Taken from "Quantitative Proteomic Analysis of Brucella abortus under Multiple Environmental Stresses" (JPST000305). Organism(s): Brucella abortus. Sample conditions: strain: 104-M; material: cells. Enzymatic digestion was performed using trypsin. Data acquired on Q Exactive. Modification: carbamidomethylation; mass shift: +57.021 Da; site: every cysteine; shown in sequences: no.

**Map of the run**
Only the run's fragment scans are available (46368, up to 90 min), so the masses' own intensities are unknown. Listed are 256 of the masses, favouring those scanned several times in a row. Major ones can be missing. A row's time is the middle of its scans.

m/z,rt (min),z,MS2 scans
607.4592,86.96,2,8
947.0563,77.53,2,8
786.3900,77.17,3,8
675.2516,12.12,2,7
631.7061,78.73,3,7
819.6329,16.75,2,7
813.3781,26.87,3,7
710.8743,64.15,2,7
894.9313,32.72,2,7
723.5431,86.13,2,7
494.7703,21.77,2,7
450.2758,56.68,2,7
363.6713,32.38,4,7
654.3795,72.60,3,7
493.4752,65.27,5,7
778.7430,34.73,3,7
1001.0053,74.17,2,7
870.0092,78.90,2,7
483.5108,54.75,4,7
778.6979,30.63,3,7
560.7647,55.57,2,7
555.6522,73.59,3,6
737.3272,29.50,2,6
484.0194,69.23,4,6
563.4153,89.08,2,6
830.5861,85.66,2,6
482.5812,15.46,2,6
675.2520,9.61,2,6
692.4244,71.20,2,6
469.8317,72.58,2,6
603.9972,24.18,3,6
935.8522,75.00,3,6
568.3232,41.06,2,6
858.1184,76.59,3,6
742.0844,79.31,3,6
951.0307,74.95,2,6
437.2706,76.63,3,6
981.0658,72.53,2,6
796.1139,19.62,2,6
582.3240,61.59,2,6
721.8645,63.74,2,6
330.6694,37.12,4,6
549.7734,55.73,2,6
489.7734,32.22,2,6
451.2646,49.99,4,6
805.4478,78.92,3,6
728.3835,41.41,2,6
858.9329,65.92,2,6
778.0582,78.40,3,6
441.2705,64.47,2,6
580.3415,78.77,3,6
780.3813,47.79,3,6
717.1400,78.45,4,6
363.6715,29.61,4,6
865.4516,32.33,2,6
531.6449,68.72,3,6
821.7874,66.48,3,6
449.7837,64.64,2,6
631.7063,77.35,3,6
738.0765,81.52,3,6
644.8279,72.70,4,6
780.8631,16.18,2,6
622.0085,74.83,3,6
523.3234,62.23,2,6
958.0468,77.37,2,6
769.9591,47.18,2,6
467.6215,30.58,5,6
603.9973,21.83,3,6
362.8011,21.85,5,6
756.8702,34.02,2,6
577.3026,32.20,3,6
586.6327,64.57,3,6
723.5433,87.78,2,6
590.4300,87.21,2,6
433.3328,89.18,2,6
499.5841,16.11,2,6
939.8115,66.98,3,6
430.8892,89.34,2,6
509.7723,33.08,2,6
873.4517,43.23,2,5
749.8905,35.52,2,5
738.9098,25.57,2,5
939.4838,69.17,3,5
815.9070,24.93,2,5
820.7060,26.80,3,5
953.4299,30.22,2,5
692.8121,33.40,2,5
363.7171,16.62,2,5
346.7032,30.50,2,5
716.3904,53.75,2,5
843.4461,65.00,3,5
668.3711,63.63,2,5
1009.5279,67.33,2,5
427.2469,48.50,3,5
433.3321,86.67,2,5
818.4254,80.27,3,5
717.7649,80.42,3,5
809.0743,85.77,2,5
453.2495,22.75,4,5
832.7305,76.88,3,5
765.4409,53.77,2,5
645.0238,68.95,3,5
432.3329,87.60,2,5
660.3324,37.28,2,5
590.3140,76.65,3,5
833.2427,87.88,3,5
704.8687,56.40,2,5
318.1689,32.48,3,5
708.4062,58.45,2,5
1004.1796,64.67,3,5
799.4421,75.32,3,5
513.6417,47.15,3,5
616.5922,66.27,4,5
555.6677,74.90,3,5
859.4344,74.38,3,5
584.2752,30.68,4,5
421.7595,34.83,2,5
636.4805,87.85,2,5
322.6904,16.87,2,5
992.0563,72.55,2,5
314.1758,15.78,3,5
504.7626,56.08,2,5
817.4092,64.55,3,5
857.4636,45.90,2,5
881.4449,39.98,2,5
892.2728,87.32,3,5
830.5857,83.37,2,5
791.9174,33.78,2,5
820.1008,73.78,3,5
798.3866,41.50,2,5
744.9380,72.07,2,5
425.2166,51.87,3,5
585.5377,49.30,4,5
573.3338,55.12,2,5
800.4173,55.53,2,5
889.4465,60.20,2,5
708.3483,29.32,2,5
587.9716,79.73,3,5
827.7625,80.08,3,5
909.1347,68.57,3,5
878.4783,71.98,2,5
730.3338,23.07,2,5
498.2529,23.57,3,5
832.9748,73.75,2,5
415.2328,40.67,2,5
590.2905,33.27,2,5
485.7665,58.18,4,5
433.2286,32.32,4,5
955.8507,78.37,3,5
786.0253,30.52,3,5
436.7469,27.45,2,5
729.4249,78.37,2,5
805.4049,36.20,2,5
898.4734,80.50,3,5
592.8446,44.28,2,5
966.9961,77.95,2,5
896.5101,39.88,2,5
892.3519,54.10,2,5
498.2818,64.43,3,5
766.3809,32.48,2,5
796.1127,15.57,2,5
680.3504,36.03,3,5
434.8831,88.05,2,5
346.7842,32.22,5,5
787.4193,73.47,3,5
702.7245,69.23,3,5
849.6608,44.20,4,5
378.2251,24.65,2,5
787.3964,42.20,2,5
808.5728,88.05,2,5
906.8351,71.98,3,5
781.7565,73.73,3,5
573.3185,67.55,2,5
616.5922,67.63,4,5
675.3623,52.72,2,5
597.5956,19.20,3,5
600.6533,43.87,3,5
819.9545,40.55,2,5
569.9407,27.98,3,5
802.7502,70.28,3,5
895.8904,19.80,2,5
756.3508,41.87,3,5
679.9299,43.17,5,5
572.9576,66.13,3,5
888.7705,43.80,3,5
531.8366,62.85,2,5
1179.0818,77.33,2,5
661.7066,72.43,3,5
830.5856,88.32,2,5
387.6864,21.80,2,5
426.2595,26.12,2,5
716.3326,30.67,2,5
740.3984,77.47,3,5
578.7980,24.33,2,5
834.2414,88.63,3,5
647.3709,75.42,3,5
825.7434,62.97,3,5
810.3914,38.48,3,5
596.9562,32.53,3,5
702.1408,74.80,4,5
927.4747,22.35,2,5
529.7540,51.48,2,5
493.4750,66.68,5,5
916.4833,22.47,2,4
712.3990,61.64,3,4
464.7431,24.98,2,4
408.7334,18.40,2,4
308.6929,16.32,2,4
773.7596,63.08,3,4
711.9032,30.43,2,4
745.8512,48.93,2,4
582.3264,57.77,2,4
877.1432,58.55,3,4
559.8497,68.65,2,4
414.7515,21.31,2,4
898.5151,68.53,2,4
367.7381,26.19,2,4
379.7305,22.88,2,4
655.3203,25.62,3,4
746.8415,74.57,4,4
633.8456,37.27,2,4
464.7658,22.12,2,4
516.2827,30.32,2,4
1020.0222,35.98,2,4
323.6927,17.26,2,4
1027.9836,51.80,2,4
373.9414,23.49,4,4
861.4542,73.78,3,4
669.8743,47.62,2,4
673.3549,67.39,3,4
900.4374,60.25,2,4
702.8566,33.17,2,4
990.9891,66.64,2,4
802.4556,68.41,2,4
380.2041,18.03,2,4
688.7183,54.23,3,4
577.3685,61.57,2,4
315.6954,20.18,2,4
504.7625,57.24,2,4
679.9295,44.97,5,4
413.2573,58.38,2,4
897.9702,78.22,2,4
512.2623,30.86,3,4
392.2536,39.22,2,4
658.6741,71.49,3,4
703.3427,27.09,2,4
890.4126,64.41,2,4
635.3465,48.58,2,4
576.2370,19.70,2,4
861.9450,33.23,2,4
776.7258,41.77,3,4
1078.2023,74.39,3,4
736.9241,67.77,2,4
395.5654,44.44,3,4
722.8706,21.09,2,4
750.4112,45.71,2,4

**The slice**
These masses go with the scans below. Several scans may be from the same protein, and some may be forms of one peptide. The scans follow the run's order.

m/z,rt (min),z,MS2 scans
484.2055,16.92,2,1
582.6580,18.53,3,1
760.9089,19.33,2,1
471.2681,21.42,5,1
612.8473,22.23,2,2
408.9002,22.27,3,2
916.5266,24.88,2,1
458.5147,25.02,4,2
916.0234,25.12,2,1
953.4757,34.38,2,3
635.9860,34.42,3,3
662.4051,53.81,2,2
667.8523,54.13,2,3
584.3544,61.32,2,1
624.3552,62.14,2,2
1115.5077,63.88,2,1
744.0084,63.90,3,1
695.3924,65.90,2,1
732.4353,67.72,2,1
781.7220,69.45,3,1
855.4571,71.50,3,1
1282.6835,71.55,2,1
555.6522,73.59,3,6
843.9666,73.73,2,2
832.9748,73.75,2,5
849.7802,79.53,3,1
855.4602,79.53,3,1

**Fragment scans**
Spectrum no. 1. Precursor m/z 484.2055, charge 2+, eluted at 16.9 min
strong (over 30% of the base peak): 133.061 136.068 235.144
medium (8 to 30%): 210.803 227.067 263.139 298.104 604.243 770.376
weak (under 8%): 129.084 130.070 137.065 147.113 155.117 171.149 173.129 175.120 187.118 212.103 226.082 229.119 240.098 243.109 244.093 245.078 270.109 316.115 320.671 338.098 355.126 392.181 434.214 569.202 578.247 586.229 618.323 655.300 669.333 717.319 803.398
Peak identities: y1 at 133.061, a2 at 235.144, y2-18 at 243.109, y2-17 at 244.093, b2 at 263.139, int(EAD-18) at 298.104, int(EAD) at 316.115, b3 at 392.181, b5 at 578.247
Best hit: YVEADEQN
Reliability: 0.95
Also possible: none close
Protein: Methionine--tRNA ligase (metG, Q57DD3)

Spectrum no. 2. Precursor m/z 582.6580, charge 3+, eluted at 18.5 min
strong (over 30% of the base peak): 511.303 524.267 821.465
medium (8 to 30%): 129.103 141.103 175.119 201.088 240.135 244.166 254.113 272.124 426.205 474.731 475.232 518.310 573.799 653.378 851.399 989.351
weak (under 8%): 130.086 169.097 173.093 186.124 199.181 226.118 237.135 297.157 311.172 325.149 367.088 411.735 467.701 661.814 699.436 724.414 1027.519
Peak identities: y1-18 at 129.103, y1-17 at 130.086, b2 at 237.135, y2 at 244.166, b7(2+) at 426.205, b8(2+) at 474.731, b8(2+)+i at 475.232, b9(2+) at 524.267, b10(2+) at 573.799, y6 at 699.436, b7 at 851.399
Best hit: HVEREEAPVVVEKPK
Reliability: 0.90
Also possible: none close
Protein: Transcriptional regulator (BruAb1_0591, Q57EG5)

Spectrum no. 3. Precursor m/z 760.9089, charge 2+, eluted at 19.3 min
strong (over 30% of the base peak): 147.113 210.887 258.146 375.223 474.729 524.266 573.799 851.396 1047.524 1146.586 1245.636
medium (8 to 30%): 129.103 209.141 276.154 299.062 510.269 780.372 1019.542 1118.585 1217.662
Relative to scan 2, this peptide measures about 225.15 Da lighter. The peaks in common include scan 2's b7, b8(2+), b9(2+) and b10(2+).
Peak identities: y1-18 at 129.103, y1 at 147.113, a2 at 209.141, y2-18 at 258.146, y2 at 276.154, y3 at 375.223, b8(2+) at 474.729, b9(2+) at 524.266, b10(2+) at 573.799, b6 at 780.372, b7 at 851.396, b9 at 1047.524, b10 at 1146.586, a11 at 1217.662, b11 at 1245.636
Best hit: HVEREEAPVVVEK
Reliability: 0.99
Also possible: none close
Protein: Transcriptional regulator (BruAb1_0591, Q57EG5)

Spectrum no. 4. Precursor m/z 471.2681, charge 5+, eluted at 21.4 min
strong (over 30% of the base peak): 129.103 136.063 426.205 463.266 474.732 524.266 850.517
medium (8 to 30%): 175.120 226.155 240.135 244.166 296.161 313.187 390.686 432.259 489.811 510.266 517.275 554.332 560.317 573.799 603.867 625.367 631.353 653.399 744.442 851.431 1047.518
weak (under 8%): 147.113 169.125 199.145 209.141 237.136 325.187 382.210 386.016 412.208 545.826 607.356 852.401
Against scan 2, this peptide measures about 606.35 Da heavier. Shared peaks include that scan's b2, b7(2+), b8(2+), b9(2+), b10(2+) and y2.
Peak identities: y1-18 at 129.103, y1 at 147.113, int(VV) at 199.145, a2 at 209.141, y2-18 at 226.155, b2 at 237.136, y2 at 244.166, y6(2+) at 313.187, int(PAVN) at 382.210, b6(2+) at 390.686, b7(2+) at 426.205, b8(2+) at 474.732, y9(2+) at 489.811, b9(2+) at 524.266, y10(2+) at 554.332, b10(2+) at 573.799, y11(2+) at 603.867, int(PKPAVN) at 607.356, y6 at 625.367, y12(2+) at 653.399, y8 at 850.517, b9 at 1047.518
Best hit: HVEREEAPVVVEKPKPAVNPK
Reliability: 0.99
Also possible: none close
Protein: Transcriptional regulator (BruAb1_0591, Q57EG5)

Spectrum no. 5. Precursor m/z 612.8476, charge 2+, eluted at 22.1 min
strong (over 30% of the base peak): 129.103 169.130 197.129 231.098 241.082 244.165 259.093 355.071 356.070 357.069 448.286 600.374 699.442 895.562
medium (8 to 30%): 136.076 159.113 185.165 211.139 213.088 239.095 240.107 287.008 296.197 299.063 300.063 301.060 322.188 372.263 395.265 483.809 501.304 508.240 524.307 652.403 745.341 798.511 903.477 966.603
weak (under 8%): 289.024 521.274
Peak identities: y1-18 at 129.103, int(PV) at 197.129, a2 at 231.098, b2-18 at 241.082, y2 at 244.165, b2 at 259.093, int(PVV) at 296.197, y3 at 372.263, int(PVVV) at 395.265, y8(2+) at 448.286, y9(2+) at 483.809, y4 at 501.304, b5-18 at 508.240, int(PVVVE) at 524.307, y5 at 600.374, int(PVVVEK) at 652.403, y6 at 699.442, y7 at 798.511, y8 at 895.562, y9 at 966.603
Best hit: EEAPVVVEKPK
Reliability: 0.99
Also possible: none close
Protein: Transcriptional regulator (BruAb1_0591, Q57EG5)

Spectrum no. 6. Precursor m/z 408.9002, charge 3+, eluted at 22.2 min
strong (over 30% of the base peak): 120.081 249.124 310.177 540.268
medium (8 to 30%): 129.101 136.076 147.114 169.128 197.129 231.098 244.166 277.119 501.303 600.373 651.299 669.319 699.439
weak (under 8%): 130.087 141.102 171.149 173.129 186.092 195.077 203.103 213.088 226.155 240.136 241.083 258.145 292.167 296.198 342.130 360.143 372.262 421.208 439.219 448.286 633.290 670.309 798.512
The same neutral mass as scan 5, in a different charge state and at about the same time. Shared peaks include that scan's y2, y3, y4, y5, y6, y7 and y8(2+).
Peak identities: y1-18 at 129.101, y1-17 at 130.087, y1 at 147.114, y2-18 at 226.155, a2 at 231.098, b2-18 at 241.083, y2 at 244.166, int(PVV) at 296.198, y3 at 372.262, y8(2+) at 448.286, y4 at 501.303, y5 at 600.373, y6 at 699.439, y7 at 798.512
Best hit: EEAPVVVEKPK
Reliability: 0.99
Also possible: none close
Protein: Transcriptional regulator (BruAb1_0591, Q57EG5)

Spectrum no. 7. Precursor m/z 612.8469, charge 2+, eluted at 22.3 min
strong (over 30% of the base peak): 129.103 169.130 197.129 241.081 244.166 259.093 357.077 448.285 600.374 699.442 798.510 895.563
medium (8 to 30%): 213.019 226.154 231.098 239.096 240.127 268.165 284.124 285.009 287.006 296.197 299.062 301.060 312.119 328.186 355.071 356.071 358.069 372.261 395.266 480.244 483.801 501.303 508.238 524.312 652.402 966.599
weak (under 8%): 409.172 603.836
The same neutral mass as scan 6, in a different charge state and at about the same time. Recurring here: scan 6's y2, y3, y4, y5, y6, y7 and y8(2+).
Peak identities: y1-18 at 129.103, int(PV) at 197.129, y2-18 at 226.154, a2 at 231.098, b2-18 at 241.081, y2 at 244.166, b2 at 259.093, int(APV) at 268.165, int(PVV) at 296.197, b3-18 at 312.119, int(VVE) at 328.186, y3 at 372.261, int(PVVV) at 395.266, b4-18 at 409.172, y8(2+) at 448.285, y9(2+) at 483.801, y4 at 501.303, b5-18 at 508.238, int(PVVVE) at 524.312, y5 at 600.374, prec-18(2+) at 603.836, int(PVVVEK) at 652.402, y6 at 699.442, y7 at 798.510, y8 at 895.563, y9 at 966.599
Best hit: EEAPVVVEKPK
Reliability: 0.99
Also possible: none close
Protein: Transcriptional regulator (BruAb1_0591, Q57EG5)

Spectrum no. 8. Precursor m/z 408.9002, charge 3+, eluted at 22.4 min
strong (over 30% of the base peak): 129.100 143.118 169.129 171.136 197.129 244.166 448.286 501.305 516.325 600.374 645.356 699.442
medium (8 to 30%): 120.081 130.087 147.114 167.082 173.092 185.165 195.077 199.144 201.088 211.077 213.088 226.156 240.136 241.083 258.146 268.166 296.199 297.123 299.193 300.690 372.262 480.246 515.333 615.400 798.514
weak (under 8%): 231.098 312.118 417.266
Same precursor as scan 6 and at about the same time. The peaks in common include scan 6's y1, y2, y3, y4, y5, y6, y7 and y8(2+).
Peak identities: y1-17 at 130.087, y1 at 147.114, y2-18 at 226.156, a2 at 231.098, b2-18 at 241.083, y2 at 244.166, int(APV) at 268.166, int(PVV) at 296.199, y8(3+) at 299.193, y5(2+) at 300.690, b3-18 at 312.118, y3 at 372.262, y8(2+) at 448.286, y4 at 501.305, y5 at 600.374, y6 at 699.442, y7 at 798.514
Best hit: EEAPVVVEKPK
Reliability: 0.99
Also possible: none close
Protein: Transcriptional regulator (BruAb1_0591, Q57EG5)

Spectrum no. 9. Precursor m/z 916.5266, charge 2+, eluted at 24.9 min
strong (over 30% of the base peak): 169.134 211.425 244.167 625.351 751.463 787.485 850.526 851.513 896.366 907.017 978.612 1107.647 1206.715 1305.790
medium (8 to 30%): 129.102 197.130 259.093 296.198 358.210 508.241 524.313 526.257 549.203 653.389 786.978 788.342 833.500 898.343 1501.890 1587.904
Peak identities: y1-18 at 129.102, int(PV-28) at 169.134, int(PV) at 197.130, y2 at 244.167, b2 at 259.093, int(PVV) at 296.198, y3 at 358.210, b5-18 at 508.241, int(PVVVE) at 524.313, b5 at 526.257, y12(2+) at 653.389, y14(2+) at 751.463, y15(2+) at 786.978, y15(2+)+i at 787.485, y8-17 at 833.500, y8 at 850.526, y16(2+) at 851.513, prec-18(2+) at 907.017, y9 at 978.612, y10 at 1107.647, y11 at 1206.715, y12 at 1305.790, y14 at 1501.890, b15 at 1587.904
Best hit: EEAPVVVEKPKPAVNPK with an M+1 precursor
Reliability: 0.99
Also possible: none close
Protein: Transcriptional regulator (BruAb1_0591, Q57EG5)

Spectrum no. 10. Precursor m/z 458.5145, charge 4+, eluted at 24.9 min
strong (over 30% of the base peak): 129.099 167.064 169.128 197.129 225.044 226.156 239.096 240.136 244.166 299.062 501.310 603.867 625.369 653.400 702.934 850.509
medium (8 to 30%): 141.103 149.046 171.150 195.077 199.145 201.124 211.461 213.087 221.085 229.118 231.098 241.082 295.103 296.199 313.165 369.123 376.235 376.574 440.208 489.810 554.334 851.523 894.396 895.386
Against scan 4, this peptide measures about 521.28 Da lighter. Recurring here: that scan's y2, y6, y9(2+), y10(2+), y11(2+) and y12(2+).
Peak identities: y2-18 at 226.156, a2 at 231.098, b2-18 at 241.082, y2 at 244.166, int(PVV) at 296.199, y14(4+) at 376.235, y9(2+) at 489.810, y14(3+) at 501.310, y10(2+) at 554.334, y11(2+) at 603.867, y6 at 625.369, y12(2+) at 653.400, y13(2+) at 702.934
Best hit: EEAPVVVEKPKPAVNPK
Reliability: 0.99
Also possible: none close
Protein: Transcriptional regulator (BruAb1_0591, Q57EG5)

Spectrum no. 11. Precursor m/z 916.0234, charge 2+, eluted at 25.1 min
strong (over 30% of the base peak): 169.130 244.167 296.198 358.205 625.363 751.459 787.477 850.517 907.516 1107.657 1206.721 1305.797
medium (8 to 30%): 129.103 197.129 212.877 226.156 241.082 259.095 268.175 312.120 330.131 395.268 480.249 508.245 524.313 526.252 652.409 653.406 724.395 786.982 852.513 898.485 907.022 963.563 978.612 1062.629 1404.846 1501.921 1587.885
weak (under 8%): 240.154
The same neutral mass as scan 10, in a different charge state and at about the same time. Recurring here: that scan's y2, y6 and y12(2+).
Peak identities: y1-18 at 129.103, int(PV) at 197.129, y2-18 at 226.156, b2-18 at 241.082, y2 at 244.167, b2 at 259.095, int(PVV) at 296.198, b3-18 at 312.120, b3 at 330.131, y3 at 358.205, int(PVVV) at 395.268, b5-18 at 508.245, int(PVVVE) at 524.313, b5 at 526.252, y6 at 625.363, int(PVVVEK) at 652.409, y12(2+) at 653.406, b7 at 724.395, y14(2+) at 751.459, y15(2+) at 786.982, y15(2+)+i at 787.477, y8 at 850.517, prec-18(2+) at 907.022, prec-17(2+) at 907.516, y9 at 978.612, y10 at 1107.657, y11 at 1206.721, y12 at 1305.797, y13 at 1404.846, y14 at 1501.921, b15 at 1587.885
Best hit: EEAPVVVEKPKPAVNPK
Reliability: 0.99
Also possible: none close
Protein: Transcriptional regulator (BruAb1_0591, Q57EG5)

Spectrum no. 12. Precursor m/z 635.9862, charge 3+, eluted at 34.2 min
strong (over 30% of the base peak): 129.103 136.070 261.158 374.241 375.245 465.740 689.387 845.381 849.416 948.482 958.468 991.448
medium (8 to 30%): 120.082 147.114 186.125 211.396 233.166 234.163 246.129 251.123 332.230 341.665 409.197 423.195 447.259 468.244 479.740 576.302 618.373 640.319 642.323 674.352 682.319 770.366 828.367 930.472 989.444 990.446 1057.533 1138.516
Peak identities: y1-18 at 129.103, y1 at 147.114, int(GK) at 186.125, y3 at 332.230, b6(2+) at 341.665, b7(2+) at 423.195, y4 at 447.259, y8-18(2+) at 465.740, b8(2+) at 479.740, y5 at 576.302, b6 at 682.319, y6 at 689.387, b7 at 845.381, y7 at 849.416, y8-18 at 930.472, y8 at 948.482, b8 at 958.468, b9 at 1057.533
Best hit: KSVHDDYIVCLEDGKK
Reliability: 0.99
Also possible: none close
Protein: Transcriptional regulator (BruAb1_0591, Q57EG5)

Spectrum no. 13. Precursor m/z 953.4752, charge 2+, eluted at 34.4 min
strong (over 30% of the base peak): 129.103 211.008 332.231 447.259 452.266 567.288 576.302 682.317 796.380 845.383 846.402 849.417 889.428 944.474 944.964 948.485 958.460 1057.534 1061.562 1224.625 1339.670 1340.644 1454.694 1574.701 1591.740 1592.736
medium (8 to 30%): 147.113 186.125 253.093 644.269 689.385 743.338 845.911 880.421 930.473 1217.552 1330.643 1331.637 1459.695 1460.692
Same neutral mass as scan 12, at another charge and at about the same time. Shared peaks include that scan's b9, y1, y3, y4, y5, y6, y7 and y8.
Peak identities: y1-18 at 129.103, y1 at 147.113, int(GK) at 186.125, int(HD) at 253.093, y3 at 332.231, y4 at 447.259, b4 at 452.266, b5 at 567.288, y5 at 576.302, b6 at 682.317, y6 at 689.385, y13(2+) at 796.380, b7 at 845.383, y14(2+) at 845.911, y7 at 849.417, b15(2+) at 880.421, y15(2+) at 889.428, y8-18 at 930.473, prec-18(2+) at 944.474, prec-17(2+) at 944.964, y8 at 948.485, b8 at 958.460, b9 at 1057.534, y9 at 1061.562, b10 at 1217.552, y10 at 1224.625, b11 at 1330.643, b11+i at 1331.637, y11 at 1339.670, y12 at 1454.694, b12 at 1459.695, b12+i at 1460.692, b13 at 1574.701, y13 at 1591.740, y13+i at 1592.736
Best hit: KSVHDDYIVCLEDGKK
Reliability: 0.99
Also possible: none close
Protein: Transcriptional regulator (BruAb1_0591, Q57EG5)

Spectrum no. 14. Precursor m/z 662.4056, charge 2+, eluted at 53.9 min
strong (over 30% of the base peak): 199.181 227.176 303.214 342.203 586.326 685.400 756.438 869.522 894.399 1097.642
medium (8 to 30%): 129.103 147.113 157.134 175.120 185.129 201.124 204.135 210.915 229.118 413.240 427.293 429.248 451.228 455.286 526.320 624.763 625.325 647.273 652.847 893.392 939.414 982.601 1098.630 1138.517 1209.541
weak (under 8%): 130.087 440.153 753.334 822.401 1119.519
Peak identities: int(LA-28) at 157.134, y1 at 175.120, int(LA) at 185.129, a2 at 199.181, int(LD-28) at 201.124, b2 at 227.176, int(LD) at 229.118, y2 at 303.214, b3 at 342.203, int(DILA) at 413.240, a4 at 427.293, b4 at 455.286, y5 at 586.326, y6 at 685.400, y7 at 756.438, y8 at 869.522, y9 at 982.601, y10 at 1097.642
Best hit: LLDILAVPADKR
Reliability: 0.99
Also possible: none close
Protein: Methionine--tRNA ligase (metG, Q57DD3)

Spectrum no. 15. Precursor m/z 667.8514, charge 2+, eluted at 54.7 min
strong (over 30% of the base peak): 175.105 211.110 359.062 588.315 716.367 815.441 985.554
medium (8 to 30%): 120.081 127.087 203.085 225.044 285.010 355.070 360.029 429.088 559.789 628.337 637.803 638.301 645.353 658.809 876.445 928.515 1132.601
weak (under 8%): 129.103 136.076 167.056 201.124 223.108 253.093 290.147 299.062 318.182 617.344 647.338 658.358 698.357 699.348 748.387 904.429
Peak identities: immonium F at 120.081, b2 at 203.085, int(FGI) at 318.182, y6 at 588.315, y7-18 at 698.357, y7-17 at 699.348, y7 at 716.367, y8 at 815.441, y9 at 928.515, y10 at 985.554, y11 at 1132.601
Best hit: AMFGIVQGGDIAR
Reliability: 0.99
Also possible: none close
Protein: Queuine tRNA-ribosyltransferase (tgt, Q57D46)

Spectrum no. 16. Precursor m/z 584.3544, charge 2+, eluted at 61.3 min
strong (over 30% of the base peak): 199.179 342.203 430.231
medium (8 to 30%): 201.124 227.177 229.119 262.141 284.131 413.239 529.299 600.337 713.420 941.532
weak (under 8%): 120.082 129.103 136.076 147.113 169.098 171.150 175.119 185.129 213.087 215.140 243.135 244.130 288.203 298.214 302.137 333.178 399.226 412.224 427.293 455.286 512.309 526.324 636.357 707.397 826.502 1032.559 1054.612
Against scan 14, this peptide measures about 156.10 Da lighter. The peaks in common include that scan's b2, b3 and b4. Shifted by that mass: that scan's y2 to 147.113 (y1 here), y5 to 430.231 (y4 here), y6 to 529.299 (y5 here), y7 to 600.337 (y6 here), y8 to 713.420 (y7 here).
Peak identities: y1-18 at 129.103, y1 at 147.113, int(PA) at 169.098, int(LA) at 185.129, a2 at 199.179, int(LD-28) at 201.124, b2 at 227.177, int(LD) at 229.119, y2-18 at 244.130, y2 at 262.141, int(ILA) at 298.214, y3 at 333.178, b3 at 342.203, y4-18 at 412.224, int(DILA) at 413.239, a4 at 427.293, y4 at 430.231, b4 at 455.286, y5 at 529.299, y6 at 600.337, y7 at 713.420, y8 at 826.502, y9 at 941.532, y10 at 1054.612
Best hit: LLDILAVPADK
Reliability: 0.99
Also possible: none close
Protein: Methionine--tRNA ligase (metG, Q57DD3)

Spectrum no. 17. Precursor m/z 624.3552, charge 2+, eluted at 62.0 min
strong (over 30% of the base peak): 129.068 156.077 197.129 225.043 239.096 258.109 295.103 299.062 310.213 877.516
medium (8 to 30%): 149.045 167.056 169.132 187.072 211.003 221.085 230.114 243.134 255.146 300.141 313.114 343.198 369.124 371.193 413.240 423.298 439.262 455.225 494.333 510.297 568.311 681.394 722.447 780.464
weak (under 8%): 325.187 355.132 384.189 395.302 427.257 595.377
Peak identities: b2 at 129.068, y1 at 156.077, a3 at 230.114, y2 at 255.146, b3 at 258.109, int(LPV) at 310.213, a4 at 343.198, b4 at 371.193, y3 at 384.189, int(IAEV) at 413.240, int(LPVL) at 423.298, int(LIAE) at 427.257, y8(2+) at 439.262, y4 at 455.225, int(PVLIA) at 494.333, y5 at 568.311, y6 at 681.394, y7 at 780.464, y8 at 877.516
Best hit: AGELPVLIAEVH
Reliability: 0.99
Also possible: none close
Protein: Transcriptional regulator (BruAb1_0591, Q57EG5)

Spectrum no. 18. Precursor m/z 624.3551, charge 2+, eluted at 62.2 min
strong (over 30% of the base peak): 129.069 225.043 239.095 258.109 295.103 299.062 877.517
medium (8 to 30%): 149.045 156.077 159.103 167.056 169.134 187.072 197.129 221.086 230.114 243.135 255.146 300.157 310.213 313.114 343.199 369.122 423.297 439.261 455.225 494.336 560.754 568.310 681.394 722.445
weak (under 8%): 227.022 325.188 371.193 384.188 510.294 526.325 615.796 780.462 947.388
Same precursor as scan 17 and at about the same time. Recurring here: scan 17's y2, y3, y4, y5, y6, y7, y8 and y8(2+).
Peak identities: y1 at 156.077, a3 at 230.114, y2 at 255.146, b3 at 258.109, int(GEL) at 300.157, int(LPV) at 310.213, a4 at 343.199, b4 at 371.193, y3 at 384.188, int(LPVL) at 423.297, y8(2+) at 439.261, y4 at 455.225, int(PVLIA) at 494.336, y5 at 568.310, y6 at 681.394, y7 at 780.462, y8 at 877.517
Best hit: AGELPVLIAEVH
Reliability: 0.99
Also possible: none close
Protein: Transcriptional regulator (BruAb1_0591, Q57EG5)

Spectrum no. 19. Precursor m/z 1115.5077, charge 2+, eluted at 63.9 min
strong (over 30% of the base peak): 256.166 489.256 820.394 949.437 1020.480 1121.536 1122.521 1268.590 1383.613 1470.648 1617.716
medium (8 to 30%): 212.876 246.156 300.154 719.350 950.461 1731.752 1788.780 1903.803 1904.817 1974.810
Peak identities: y2 at 246.156, b3 at 256.166, int(IAD) at 300.154, y4 at 489.256, y6 at 719.350, y7 at 820.394, y8 at 949.437, y9 at 1020.480, y10 at 1121.536, y11 at 1268.590, y12 at 1383.613, y13 at 1470.648, y14 at 1617.716, y15 at 1731.752, y16 at 1788.780, y17 at 1903.803, y17+i at 1904.817
Best hit: AAIADGNFSDFTAETTEGWAR
Reliability: 0.99
Also possible: none close
Protein: Queuine tRNA-ribosyltransferase (tgt, Q57D46)

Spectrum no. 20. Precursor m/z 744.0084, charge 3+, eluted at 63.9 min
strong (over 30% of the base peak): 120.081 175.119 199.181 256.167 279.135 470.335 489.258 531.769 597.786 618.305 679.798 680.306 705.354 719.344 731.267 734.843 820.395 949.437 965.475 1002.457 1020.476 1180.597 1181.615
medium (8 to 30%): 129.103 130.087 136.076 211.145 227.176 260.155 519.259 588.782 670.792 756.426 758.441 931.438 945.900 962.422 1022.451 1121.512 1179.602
Same neutral mass as scan 19, in a different charge state and at about the same time. The peaks in common include scan 19's b3, y4, y6, y7, y8, y9 and y10.
Peak identities: immonium F at 120.081, y1 at 175.119, b3 at 256.167, y4 at 489.258, y5 at 618.305, y6 at 719.344, y7 at 820.395, y8 at 949.437, b10 at 962.422, y9-18 at 1002.457, y9 at 1020.476, y10 at 1121.512
Best hit: AAIADGNFSDFTAETTEGWAR
Reliability: 0.99
Also possible: none close
Protein: Queuine tRNA-ribosyltransferase (tgt, Q57D46)

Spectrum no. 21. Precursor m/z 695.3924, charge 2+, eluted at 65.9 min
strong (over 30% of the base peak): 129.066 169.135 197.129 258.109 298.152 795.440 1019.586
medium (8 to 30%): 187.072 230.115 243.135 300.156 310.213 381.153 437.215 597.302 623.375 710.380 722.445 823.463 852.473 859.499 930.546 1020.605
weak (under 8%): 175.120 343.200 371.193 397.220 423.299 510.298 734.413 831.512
Against scan 17, this peptide measures about 142.07 Da heavier. Shared peaks include that scan's b2, b3 and b4. Shifted by that mass: that scan's y1 to 298.152 (y3 here), y2 to 397.220 (y4 here), y4 to 597.302 (y6 here), y5 to 710.380 (y7 here), y6 to 823.463 (y8 here).
Peak identities: b2 at 129.066, int(PV-28) at 169.135, int(GE) at 187.072, int(PV) at 197.129, a3 at 230.115, int(EL) at 243.135, b3 at 258.109, y3 at 298.152, int(GEL) at 300.156, int(LPV) at 310.213, a4 at 343.200, b4 at 371.193, y4 at 397.220, int(LPVL) at 423.299, int(AEVH) at 437.215, y10(2+) at 510.298, y6 at 597.302, int(PVLIAE) at 623.375, y7 at 710.380, y8 at 823.463, y10 at 1019.586
Best hit: AGELPVLIAEVHAA
Reliability: 0.99
Also possible: none close
Protein: Transcriptional regulator (BruAb1_0591, Q57EG5)

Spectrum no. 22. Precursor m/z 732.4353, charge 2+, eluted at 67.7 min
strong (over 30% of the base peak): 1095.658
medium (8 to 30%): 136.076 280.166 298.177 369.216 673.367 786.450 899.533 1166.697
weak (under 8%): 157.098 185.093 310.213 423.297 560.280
Peak identities: a2 at 157.098, b2 at 185.093, b3-18 at 280.166, b3 at 298.177, int(PVL) at 310.213, b4 at 369.216, int(PVLI) at 423.297, y6 at 560.280, y7 at 673.367, y8 at 786.450, y9 at 899.533, y11 at 1095.658, y12 at 1166.697
Best hit: SPIAPVLIIAAGADR
Reliability: 0.99
Also possible: none close
Protein: Hypothetical lysophospholipase L2 (BruAb2_0046, Q57A37)

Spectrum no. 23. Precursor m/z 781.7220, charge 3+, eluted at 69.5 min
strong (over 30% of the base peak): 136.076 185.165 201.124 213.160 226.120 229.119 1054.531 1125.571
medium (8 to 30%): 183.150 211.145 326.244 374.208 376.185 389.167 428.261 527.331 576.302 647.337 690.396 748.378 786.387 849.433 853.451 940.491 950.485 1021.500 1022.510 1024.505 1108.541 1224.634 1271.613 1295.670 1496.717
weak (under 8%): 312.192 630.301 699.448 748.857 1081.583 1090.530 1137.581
Peak identities: none made
Best hit: unidentified
Part of the spectrum fits: IVIFPLYPQYSATTTATVNDK/3 at m/z 781.42, with b2 at 213.160, b3 at 326.244, y3 at 376.185, y5 at 576.302, y6 at 647.337, y8 at 849.433, y9 at 950.485, y11 at 1108.541, y12 at 1271.613, y14 at 1496.717

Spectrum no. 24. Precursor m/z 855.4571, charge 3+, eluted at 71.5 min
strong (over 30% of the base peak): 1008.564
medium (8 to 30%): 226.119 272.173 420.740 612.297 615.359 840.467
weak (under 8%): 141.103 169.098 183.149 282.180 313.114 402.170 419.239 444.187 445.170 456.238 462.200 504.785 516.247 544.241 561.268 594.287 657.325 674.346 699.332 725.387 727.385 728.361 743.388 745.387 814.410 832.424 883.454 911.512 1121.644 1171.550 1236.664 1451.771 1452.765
Peak identities: int(PA-28) at 141.103, int(PA) at 169.098, int(PQ) at 226.119, y2 at 272.173, int(PLA) at 282.180, y3 at 419.239, y7(2+) at 420.740, b4-18 at 444.187, b4-17 at 445.170, b4 at 462.200, y9(2+) at 504.785, b5-17 at 544.241, b5 at 561.268, y5 at 615.359, b6-17 at 657.325, b6 at 674.346, b7-18 at 727.385, b7-17 at 728.361, b7 at 745.387, b8-18 at 814.410, b8 at 832.424, y7 at 840.467, y8 at 911.512, y9 at 1008.564, y10 at 1121.644, y11 at 1236.664, y14 at 1451.771, y14+i at 1452.765
Best hit: QFADVLASPLAGGTDLPAPQPVFPR
Reliability: 0.99
Also possible: none close
Protein: Methionine--tRNA ligase (metG, Q57DD3)

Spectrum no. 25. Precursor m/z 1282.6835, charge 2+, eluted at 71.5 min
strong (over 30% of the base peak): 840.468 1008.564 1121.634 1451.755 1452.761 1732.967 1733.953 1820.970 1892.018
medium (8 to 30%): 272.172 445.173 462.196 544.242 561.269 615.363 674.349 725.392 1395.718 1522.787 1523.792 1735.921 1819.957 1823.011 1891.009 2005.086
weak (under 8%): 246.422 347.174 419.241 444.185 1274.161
The same neutral mass as scan 24, in a different charge state and at about the same time. Recurring here: that scan's b6, y2, y3, y5, y7, y9, y10 and y14.
Peak identities: y2 at 272.172, b3 at 347.174, y3 at 419.241, b4-18 at 444.185, b4-17 at 445.173, b4 at 462.196, b5-17 at 544.242, b5 at 561.269, y5 at 615.363, b6 at 674.349, y7 at 840.468, y9 at 1008.564, y10 at 1121.634, prec-17(2+) at 1274.161, y14 at 1451.755, y14+i at 1452.761, y15 at 1522.787, y15+i at 1523.792, y17 at 1732.967, y18 at 1819.957, y19 at 1891.009
Best hit: QFADVLASPLAGGTDLPAPQPVFPR
Reliability: 0.99
Also possible: none close
Protein: Methionine--tRNA ligase (metG, Q57DD3)

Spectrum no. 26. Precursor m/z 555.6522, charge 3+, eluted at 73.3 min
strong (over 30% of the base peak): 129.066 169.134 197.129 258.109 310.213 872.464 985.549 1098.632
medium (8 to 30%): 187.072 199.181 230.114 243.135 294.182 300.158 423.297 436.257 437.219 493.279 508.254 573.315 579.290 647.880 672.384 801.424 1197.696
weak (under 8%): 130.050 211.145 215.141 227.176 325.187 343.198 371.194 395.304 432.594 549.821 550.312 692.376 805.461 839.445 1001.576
Relative to scan 21, the neutral mass is about 275.16 Da heavier. The peaks in common include scan 21's b2, b3 and b4. Shifted by that mass: that scan's y3 to 573.315 (y5 here), y4 to 672.384 (y6 here), y6 to 872.464 (y8 here), y7 to 985.549 (y9 here), y8 to 1098.632 (y10 here).
Peak identities: b2 at 129.066, int(PV-28) at 169.134, int(GE) at 187.072, int(PV) at 197.129, int(LI-28) at 199.181, int(LP) at 211.145, int(EL-28) at 215.141, int(LI) at 227.176, a3 at 230.114, int(EL) at 243.135, b3 at 258.109, y2 at 294.182, int(GEL) at 300.158, int(LPV) at 310.213, a4 at 343.198, b4 at 371.194, int(LPVL) at 423.297, y4 at 436.257, y9(2+) at 493.279, y10(2+) at 549.821, y5 at 573.315, y12(2+) at 647.880, y6 at 672.384, y7 at 801.424, y8 at 872.464, y9 at 985.549, y10 at 1098.632, y11 at 1197.696
Best hit: AGELPVLIAEVHAAFK
Reliability: 0.99
Also possible: none close
Protein: Transcriptional regulator (BruAb1_0591, Q57EG5)

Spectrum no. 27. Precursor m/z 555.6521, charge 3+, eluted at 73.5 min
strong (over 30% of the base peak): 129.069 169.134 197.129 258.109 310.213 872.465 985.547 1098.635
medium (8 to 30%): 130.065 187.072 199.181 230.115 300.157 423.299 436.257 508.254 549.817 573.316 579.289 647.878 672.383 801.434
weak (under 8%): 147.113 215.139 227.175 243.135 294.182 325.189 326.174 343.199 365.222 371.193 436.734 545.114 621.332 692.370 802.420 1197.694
Same precursor as scan 26 and at about the same time. Shared peaks include that scan's y6, y7, y8, y9, y10, y10(2+), y11 and y12(2+).
Peak identities: y1 at 147.113, int(PV-28) at 169.134, int(GE) at 187.072, int(PV) at 197.129, int(LI-28) at 199.181, int(EL-28) at 215.139, int(LI) at 227.175, a3 at 230.115, int(EL) at 243.135, b3 at 258.109, y2 at 294.182, int(GEL) at 300.157, int(LPV) at 310.213, a4 at 343.199, y3 at 365.222, b4 at 371.193, int(LPVL) at 423.299, y4 at 436.257, y8(2+) at 436.734, y10(2+) at 549.817, y5 at 573.316, y12(2+) at 647.878, y6 at 672.383, y7 at 801.434, y8 at 872.465, y9 at 985.547, y10 at 1098.635, y11 at 1197.694
Best hit: AGELPVLIAEVHAAFK
Reliability: 0.99
Also possible: none close
Protein: Transcriptional regulator (BruAb1_0591, Q57EG5)

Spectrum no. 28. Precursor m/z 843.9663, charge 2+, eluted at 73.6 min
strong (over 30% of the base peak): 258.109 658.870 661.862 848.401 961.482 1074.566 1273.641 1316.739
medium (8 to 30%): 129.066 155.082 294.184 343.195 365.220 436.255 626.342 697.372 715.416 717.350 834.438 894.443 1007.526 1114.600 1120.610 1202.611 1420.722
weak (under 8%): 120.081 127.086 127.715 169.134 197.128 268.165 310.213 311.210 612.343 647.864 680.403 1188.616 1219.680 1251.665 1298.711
Compared with scan 26, this peptide measures about 21.98 Da heavier. Recurring here: scan 26's b2, b3, y2 and y4. Shifted by that mass, divided by the ion's charge: that scan's y8 to 894.443, y9 to 1007.526, y10 to 1120.610, y11 to 1219.680, y12(2+) to 658.870.
Peak identities: immonium F at 120.081, b2 at 129.066, int(PV-28) at 169.134, int(PV) at 197.128, b3 at 258.109, y2 at 294.184, int(LPV) at 310.213, y3 at 365.220, y4 at 436.255, b12(2+) at 626.342, y12(2+) at 658.870, b13(2+) at 661.862, b7 at 680.403, b14(2+) at 697.372, y13(2+) at 715.416, y8 at 894.443, y9 at 1007.526, b11 at 1114.600, y10 at 1120.610, y11 at 1219.680, b12 at 1251.665, y12-18 at 1298.711, y12 at 1316.739
Best hit: AGELPVLIAEVHAAFK with a sodium ion in place of a proton (+21.982 Da); the site is not settled
Reliability: 0.90
Also possible: none close
Protein: Transcriptional regulator (BruAb1_0591, Q57EG5)

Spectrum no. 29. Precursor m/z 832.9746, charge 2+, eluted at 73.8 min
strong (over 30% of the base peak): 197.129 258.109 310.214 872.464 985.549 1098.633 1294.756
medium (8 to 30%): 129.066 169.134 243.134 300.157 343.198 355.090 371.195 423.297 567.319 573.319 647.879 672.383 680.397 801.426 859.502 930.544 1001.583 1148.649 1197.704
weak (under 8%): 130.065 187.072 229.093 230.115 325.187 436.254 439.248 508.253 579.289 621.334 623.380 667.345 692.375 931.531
Same neutral mass as scan 26, at another charge and at about the same time. Shared peaks include scan 26's y5, y6, y7, y8, y9, y10, y11 and y12(2+).
Peak identities: b2 at 129.066, int(PV-28) at 169.134, int(GE) at 187.072, int(PV) at 197.129, a3 at 230.115, int(EL) at 243.134, b3 at 258.109, int(GEL) at 300.157, int(LPV) at 310.214, a4 at 343.198, b4 at 371.195, int(LPVL) at 423.297, y4 at 436.254, b6 at 567.319, y5 at 573.319, int(PVLIAE) at 623.380, y12(2+) at 647.879, y6 at 672.383, b7 at 680.397, y7 at 801.426, y8 at 872.464, y9 at 985.549, y10 at 1098.633, y11 at 1197.704, y12 at 1294.756
Best hit: AGELPVLIAEVHAAFK
Reliability: 0.99
Also possible: none close
Protein: Transcriptional regulator (BruAb1_0591, Q57EG5)

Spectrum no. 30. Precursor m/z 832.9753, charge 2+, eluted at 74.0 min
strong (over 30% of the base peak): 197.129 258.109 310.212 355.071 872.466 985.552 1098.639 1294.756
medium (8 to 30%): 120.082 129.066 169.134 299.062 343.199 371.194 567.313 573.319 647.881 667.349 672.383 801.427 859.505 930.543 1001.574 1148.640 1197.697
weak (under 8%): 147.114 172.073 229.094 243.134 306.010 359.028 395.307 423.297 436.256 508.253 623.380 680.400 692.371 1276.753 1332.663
The same neutral mass as scan 26, at another charge. Recurring here: scan 26's y5, y6, y7, y8, y9, y10, y11 and y12(2+).
Peak identities: immonium F at 120.082, b2 at 129.066, y1 at 147.114, int(PV-28) at 169.134, int(PV) at 197.129, int(EL) at 243.134, b3 at 258.109, int(LPV) at 310.212, a4 at 343.199, b4 at 371.194, int(LPVL) at 423.297, y4 at 436.256, b6 at 567.313, y5 at 573.319, int(PVLIAE) at 623.380, y12(2+) at 647.881, y6 at 672.383, b7 at 680.400, y7 at 801.427, y8 at 872.466, y9 at 985.552, y10 at 1098.639, y11 at 1197.697, y12-18 at 1276.753, y12 at 1294.756
Best hit: AGELPVLIAEVHAAFK
Reliability: 0.99
Also possible: none close
Protein: Transcriptional regulator (BruAb1_0591, Q57EG5)

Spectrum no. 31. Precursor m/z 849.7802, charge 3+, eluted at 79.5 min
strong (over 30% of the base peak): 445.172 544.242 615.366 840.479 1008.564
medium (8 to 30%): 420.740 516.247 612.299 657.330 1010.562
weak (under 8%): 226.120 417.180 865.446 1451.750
Against scan 24, the neutral mass is about 17.03 Da lighter. Recurring here: scan 24's y5, y7, y7(2+), y9 and y14. Moved by the same mass: scan 24's b4 to 445.172, b5 to 544.242, b6 to 657.330.
Peak identities: int(PQ) at 226.120, a4 at 417.180, y7(2+) at 420.740, b4 at 445.172, a5 at 516.247, b5 at 544.242, y5 at 615.366, b6 at 657.330, y7 at 840.479, y9 at 1008.564, y14 at 1451.750
Best hit: (pyro)-QFADVLASPLAGGTDLPAPQPVFPR
Reliability: 0.90
Also possible: none close
Protein: Methionine--tRNA ligase (metG, Q57DD3)

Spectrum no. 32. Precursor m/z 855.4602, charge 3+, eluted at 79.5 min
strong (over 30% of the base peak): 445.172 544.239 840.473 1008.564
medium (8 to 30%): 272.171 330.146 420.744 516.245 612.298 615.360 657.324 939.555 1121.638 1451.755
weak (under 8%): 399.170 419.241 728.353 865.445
Same neutral mass as scan 25, in a different charge state, but 8 min later. Shared peaks include scan 25's y2, y3, y5, y7, y9, y10 and y14.
Peak identities: y2 at 272.171, b3-17 at 330.146, y3 at 419.241, y7(2+) at 420.744, b4-17 at 445.172, b5-17 at 544.239, y5 at 615.360, b6-17 at 657.324, b7-17 at 728.353, y7 at 840.473, y9 at 1008.564, y10 at 1121.638, y14 at 1451.755
Best hit: QFADVLASPLAGGTDLPAPQPVFPR
Reliability: 0.90
Also possible: none close
Protein: Methionine--tRNA ligase (metG, Q57DD3)

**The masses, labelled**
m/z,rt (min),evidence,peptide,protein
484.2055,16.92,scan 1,YVEADEQN,metG
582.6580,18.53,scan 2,HVEREEAPVVVEKPK,Transcriptional regulator (Q57EG5)
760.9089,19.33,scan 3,HVEREEAPVVVEK,Transcriptional regulator (Q57EG5)
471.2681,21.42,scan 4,HVEREEAPVVVEKPKPAVNPK,Transcriptional regulator (Q57EG5)
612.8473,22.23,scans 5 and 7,EEAPVVVEKPK,Transcriptional regulator (Q57EG5)
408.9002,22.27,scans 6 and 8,EEAPVVVEKPK,Transcriptional regulator (Q57EG5)
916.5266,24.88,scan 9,EEAPVVVEKPKPAVNPK with an M+1 precursor,Transcriptional regulator (Q57EG5)
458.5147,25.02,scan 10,EEAPVVVEKPKPAVNPK,Transcriptional regulator (Q57EG5)
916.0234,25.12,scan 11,EEAPVVVEKPKPAVNPK,Transcriptional regulator (Q57EG5)
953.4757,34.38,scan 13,KSVHDDYIVCLEDGKK,Transcriptional regulator (Q57EG5)
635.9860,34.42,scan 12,KSVHDDYIVCLEDGKK,Transcriptional regulator (Q57EG5)
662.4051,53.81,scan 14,LLDILAVPADKR,metG
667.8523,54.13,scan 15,AMFGIVQGGDIAR,tgt
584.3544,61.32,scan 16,LLDILAVPADK,metG
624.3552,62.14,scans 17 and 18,AGELPVLIAEVH,Transcriptional regulator (Q57EG5)
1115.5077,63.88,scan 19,AAIADGNFSDFTAETTEGWAR,tgt
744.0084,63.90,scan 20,AAIADGNFSDFTAETTEGWAR,tgt
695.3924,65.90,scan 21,AGELPVLIAEVHAA,Transcriptional regulator (Q57EG5)
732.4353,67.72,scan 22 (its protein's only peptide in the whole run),SPIAPVLIIAAGADR,Hypothetical lysophospholipase L2 (Q57A37) (rests on one peptide)
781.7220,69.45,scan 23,no label,-
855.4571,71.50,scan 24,QFADVLASPLAGGTDLPAPQPVFPR,metG
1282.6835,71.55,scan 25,QFADVLASPLAGGTDLPAPQPVFPR,metG
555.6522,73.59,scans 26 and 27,AGELPVLIAEVHAAFK,Transcriptional regulator (Q57EG5)
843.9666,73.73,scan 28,"AGELPVLIAEVHAAFK, carrying a sodium ion in place of a proton (+21.982 Da) at an undetermined site",Transcriptional regulator (Q57EG5)
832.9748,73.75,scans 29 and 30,AGELPVLIAEVHAAFK,Transcriptional regulator (Q57EG5)
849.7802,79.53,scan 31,(pyro)-QFADVLASPLAGGTDLPAPQPVFPR,metG
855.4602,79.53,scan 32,QFADVLASPLAGGTDLPAPQPVFPR,metG

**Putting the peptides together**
- Scans 1, 14, 16, 24, 25, 31 and 32: 4 peptides of Methionine--tRNA ligase (metG, Q57DD3). These scans cover residues 471-515 of its 515 residues.
- Scans 2, 3, 4, 5, 6, 7, 8, 9, 10, 11, 12, 13, 17, 18, 21, 26, 27, 28, 29 and 30: 9 peptides of Transcriptional regulator (BruAb1_0591, Q57EG5). These scans cover residues 33-48 and 50-86 of its 142 residues.
- Scans 15, 19 and 20: 2 peptides of Queuine tRNA-ribosyltransferase (tgt, Q57D46). These scans cover residues 185-197 and 351-371 of its 377 residues.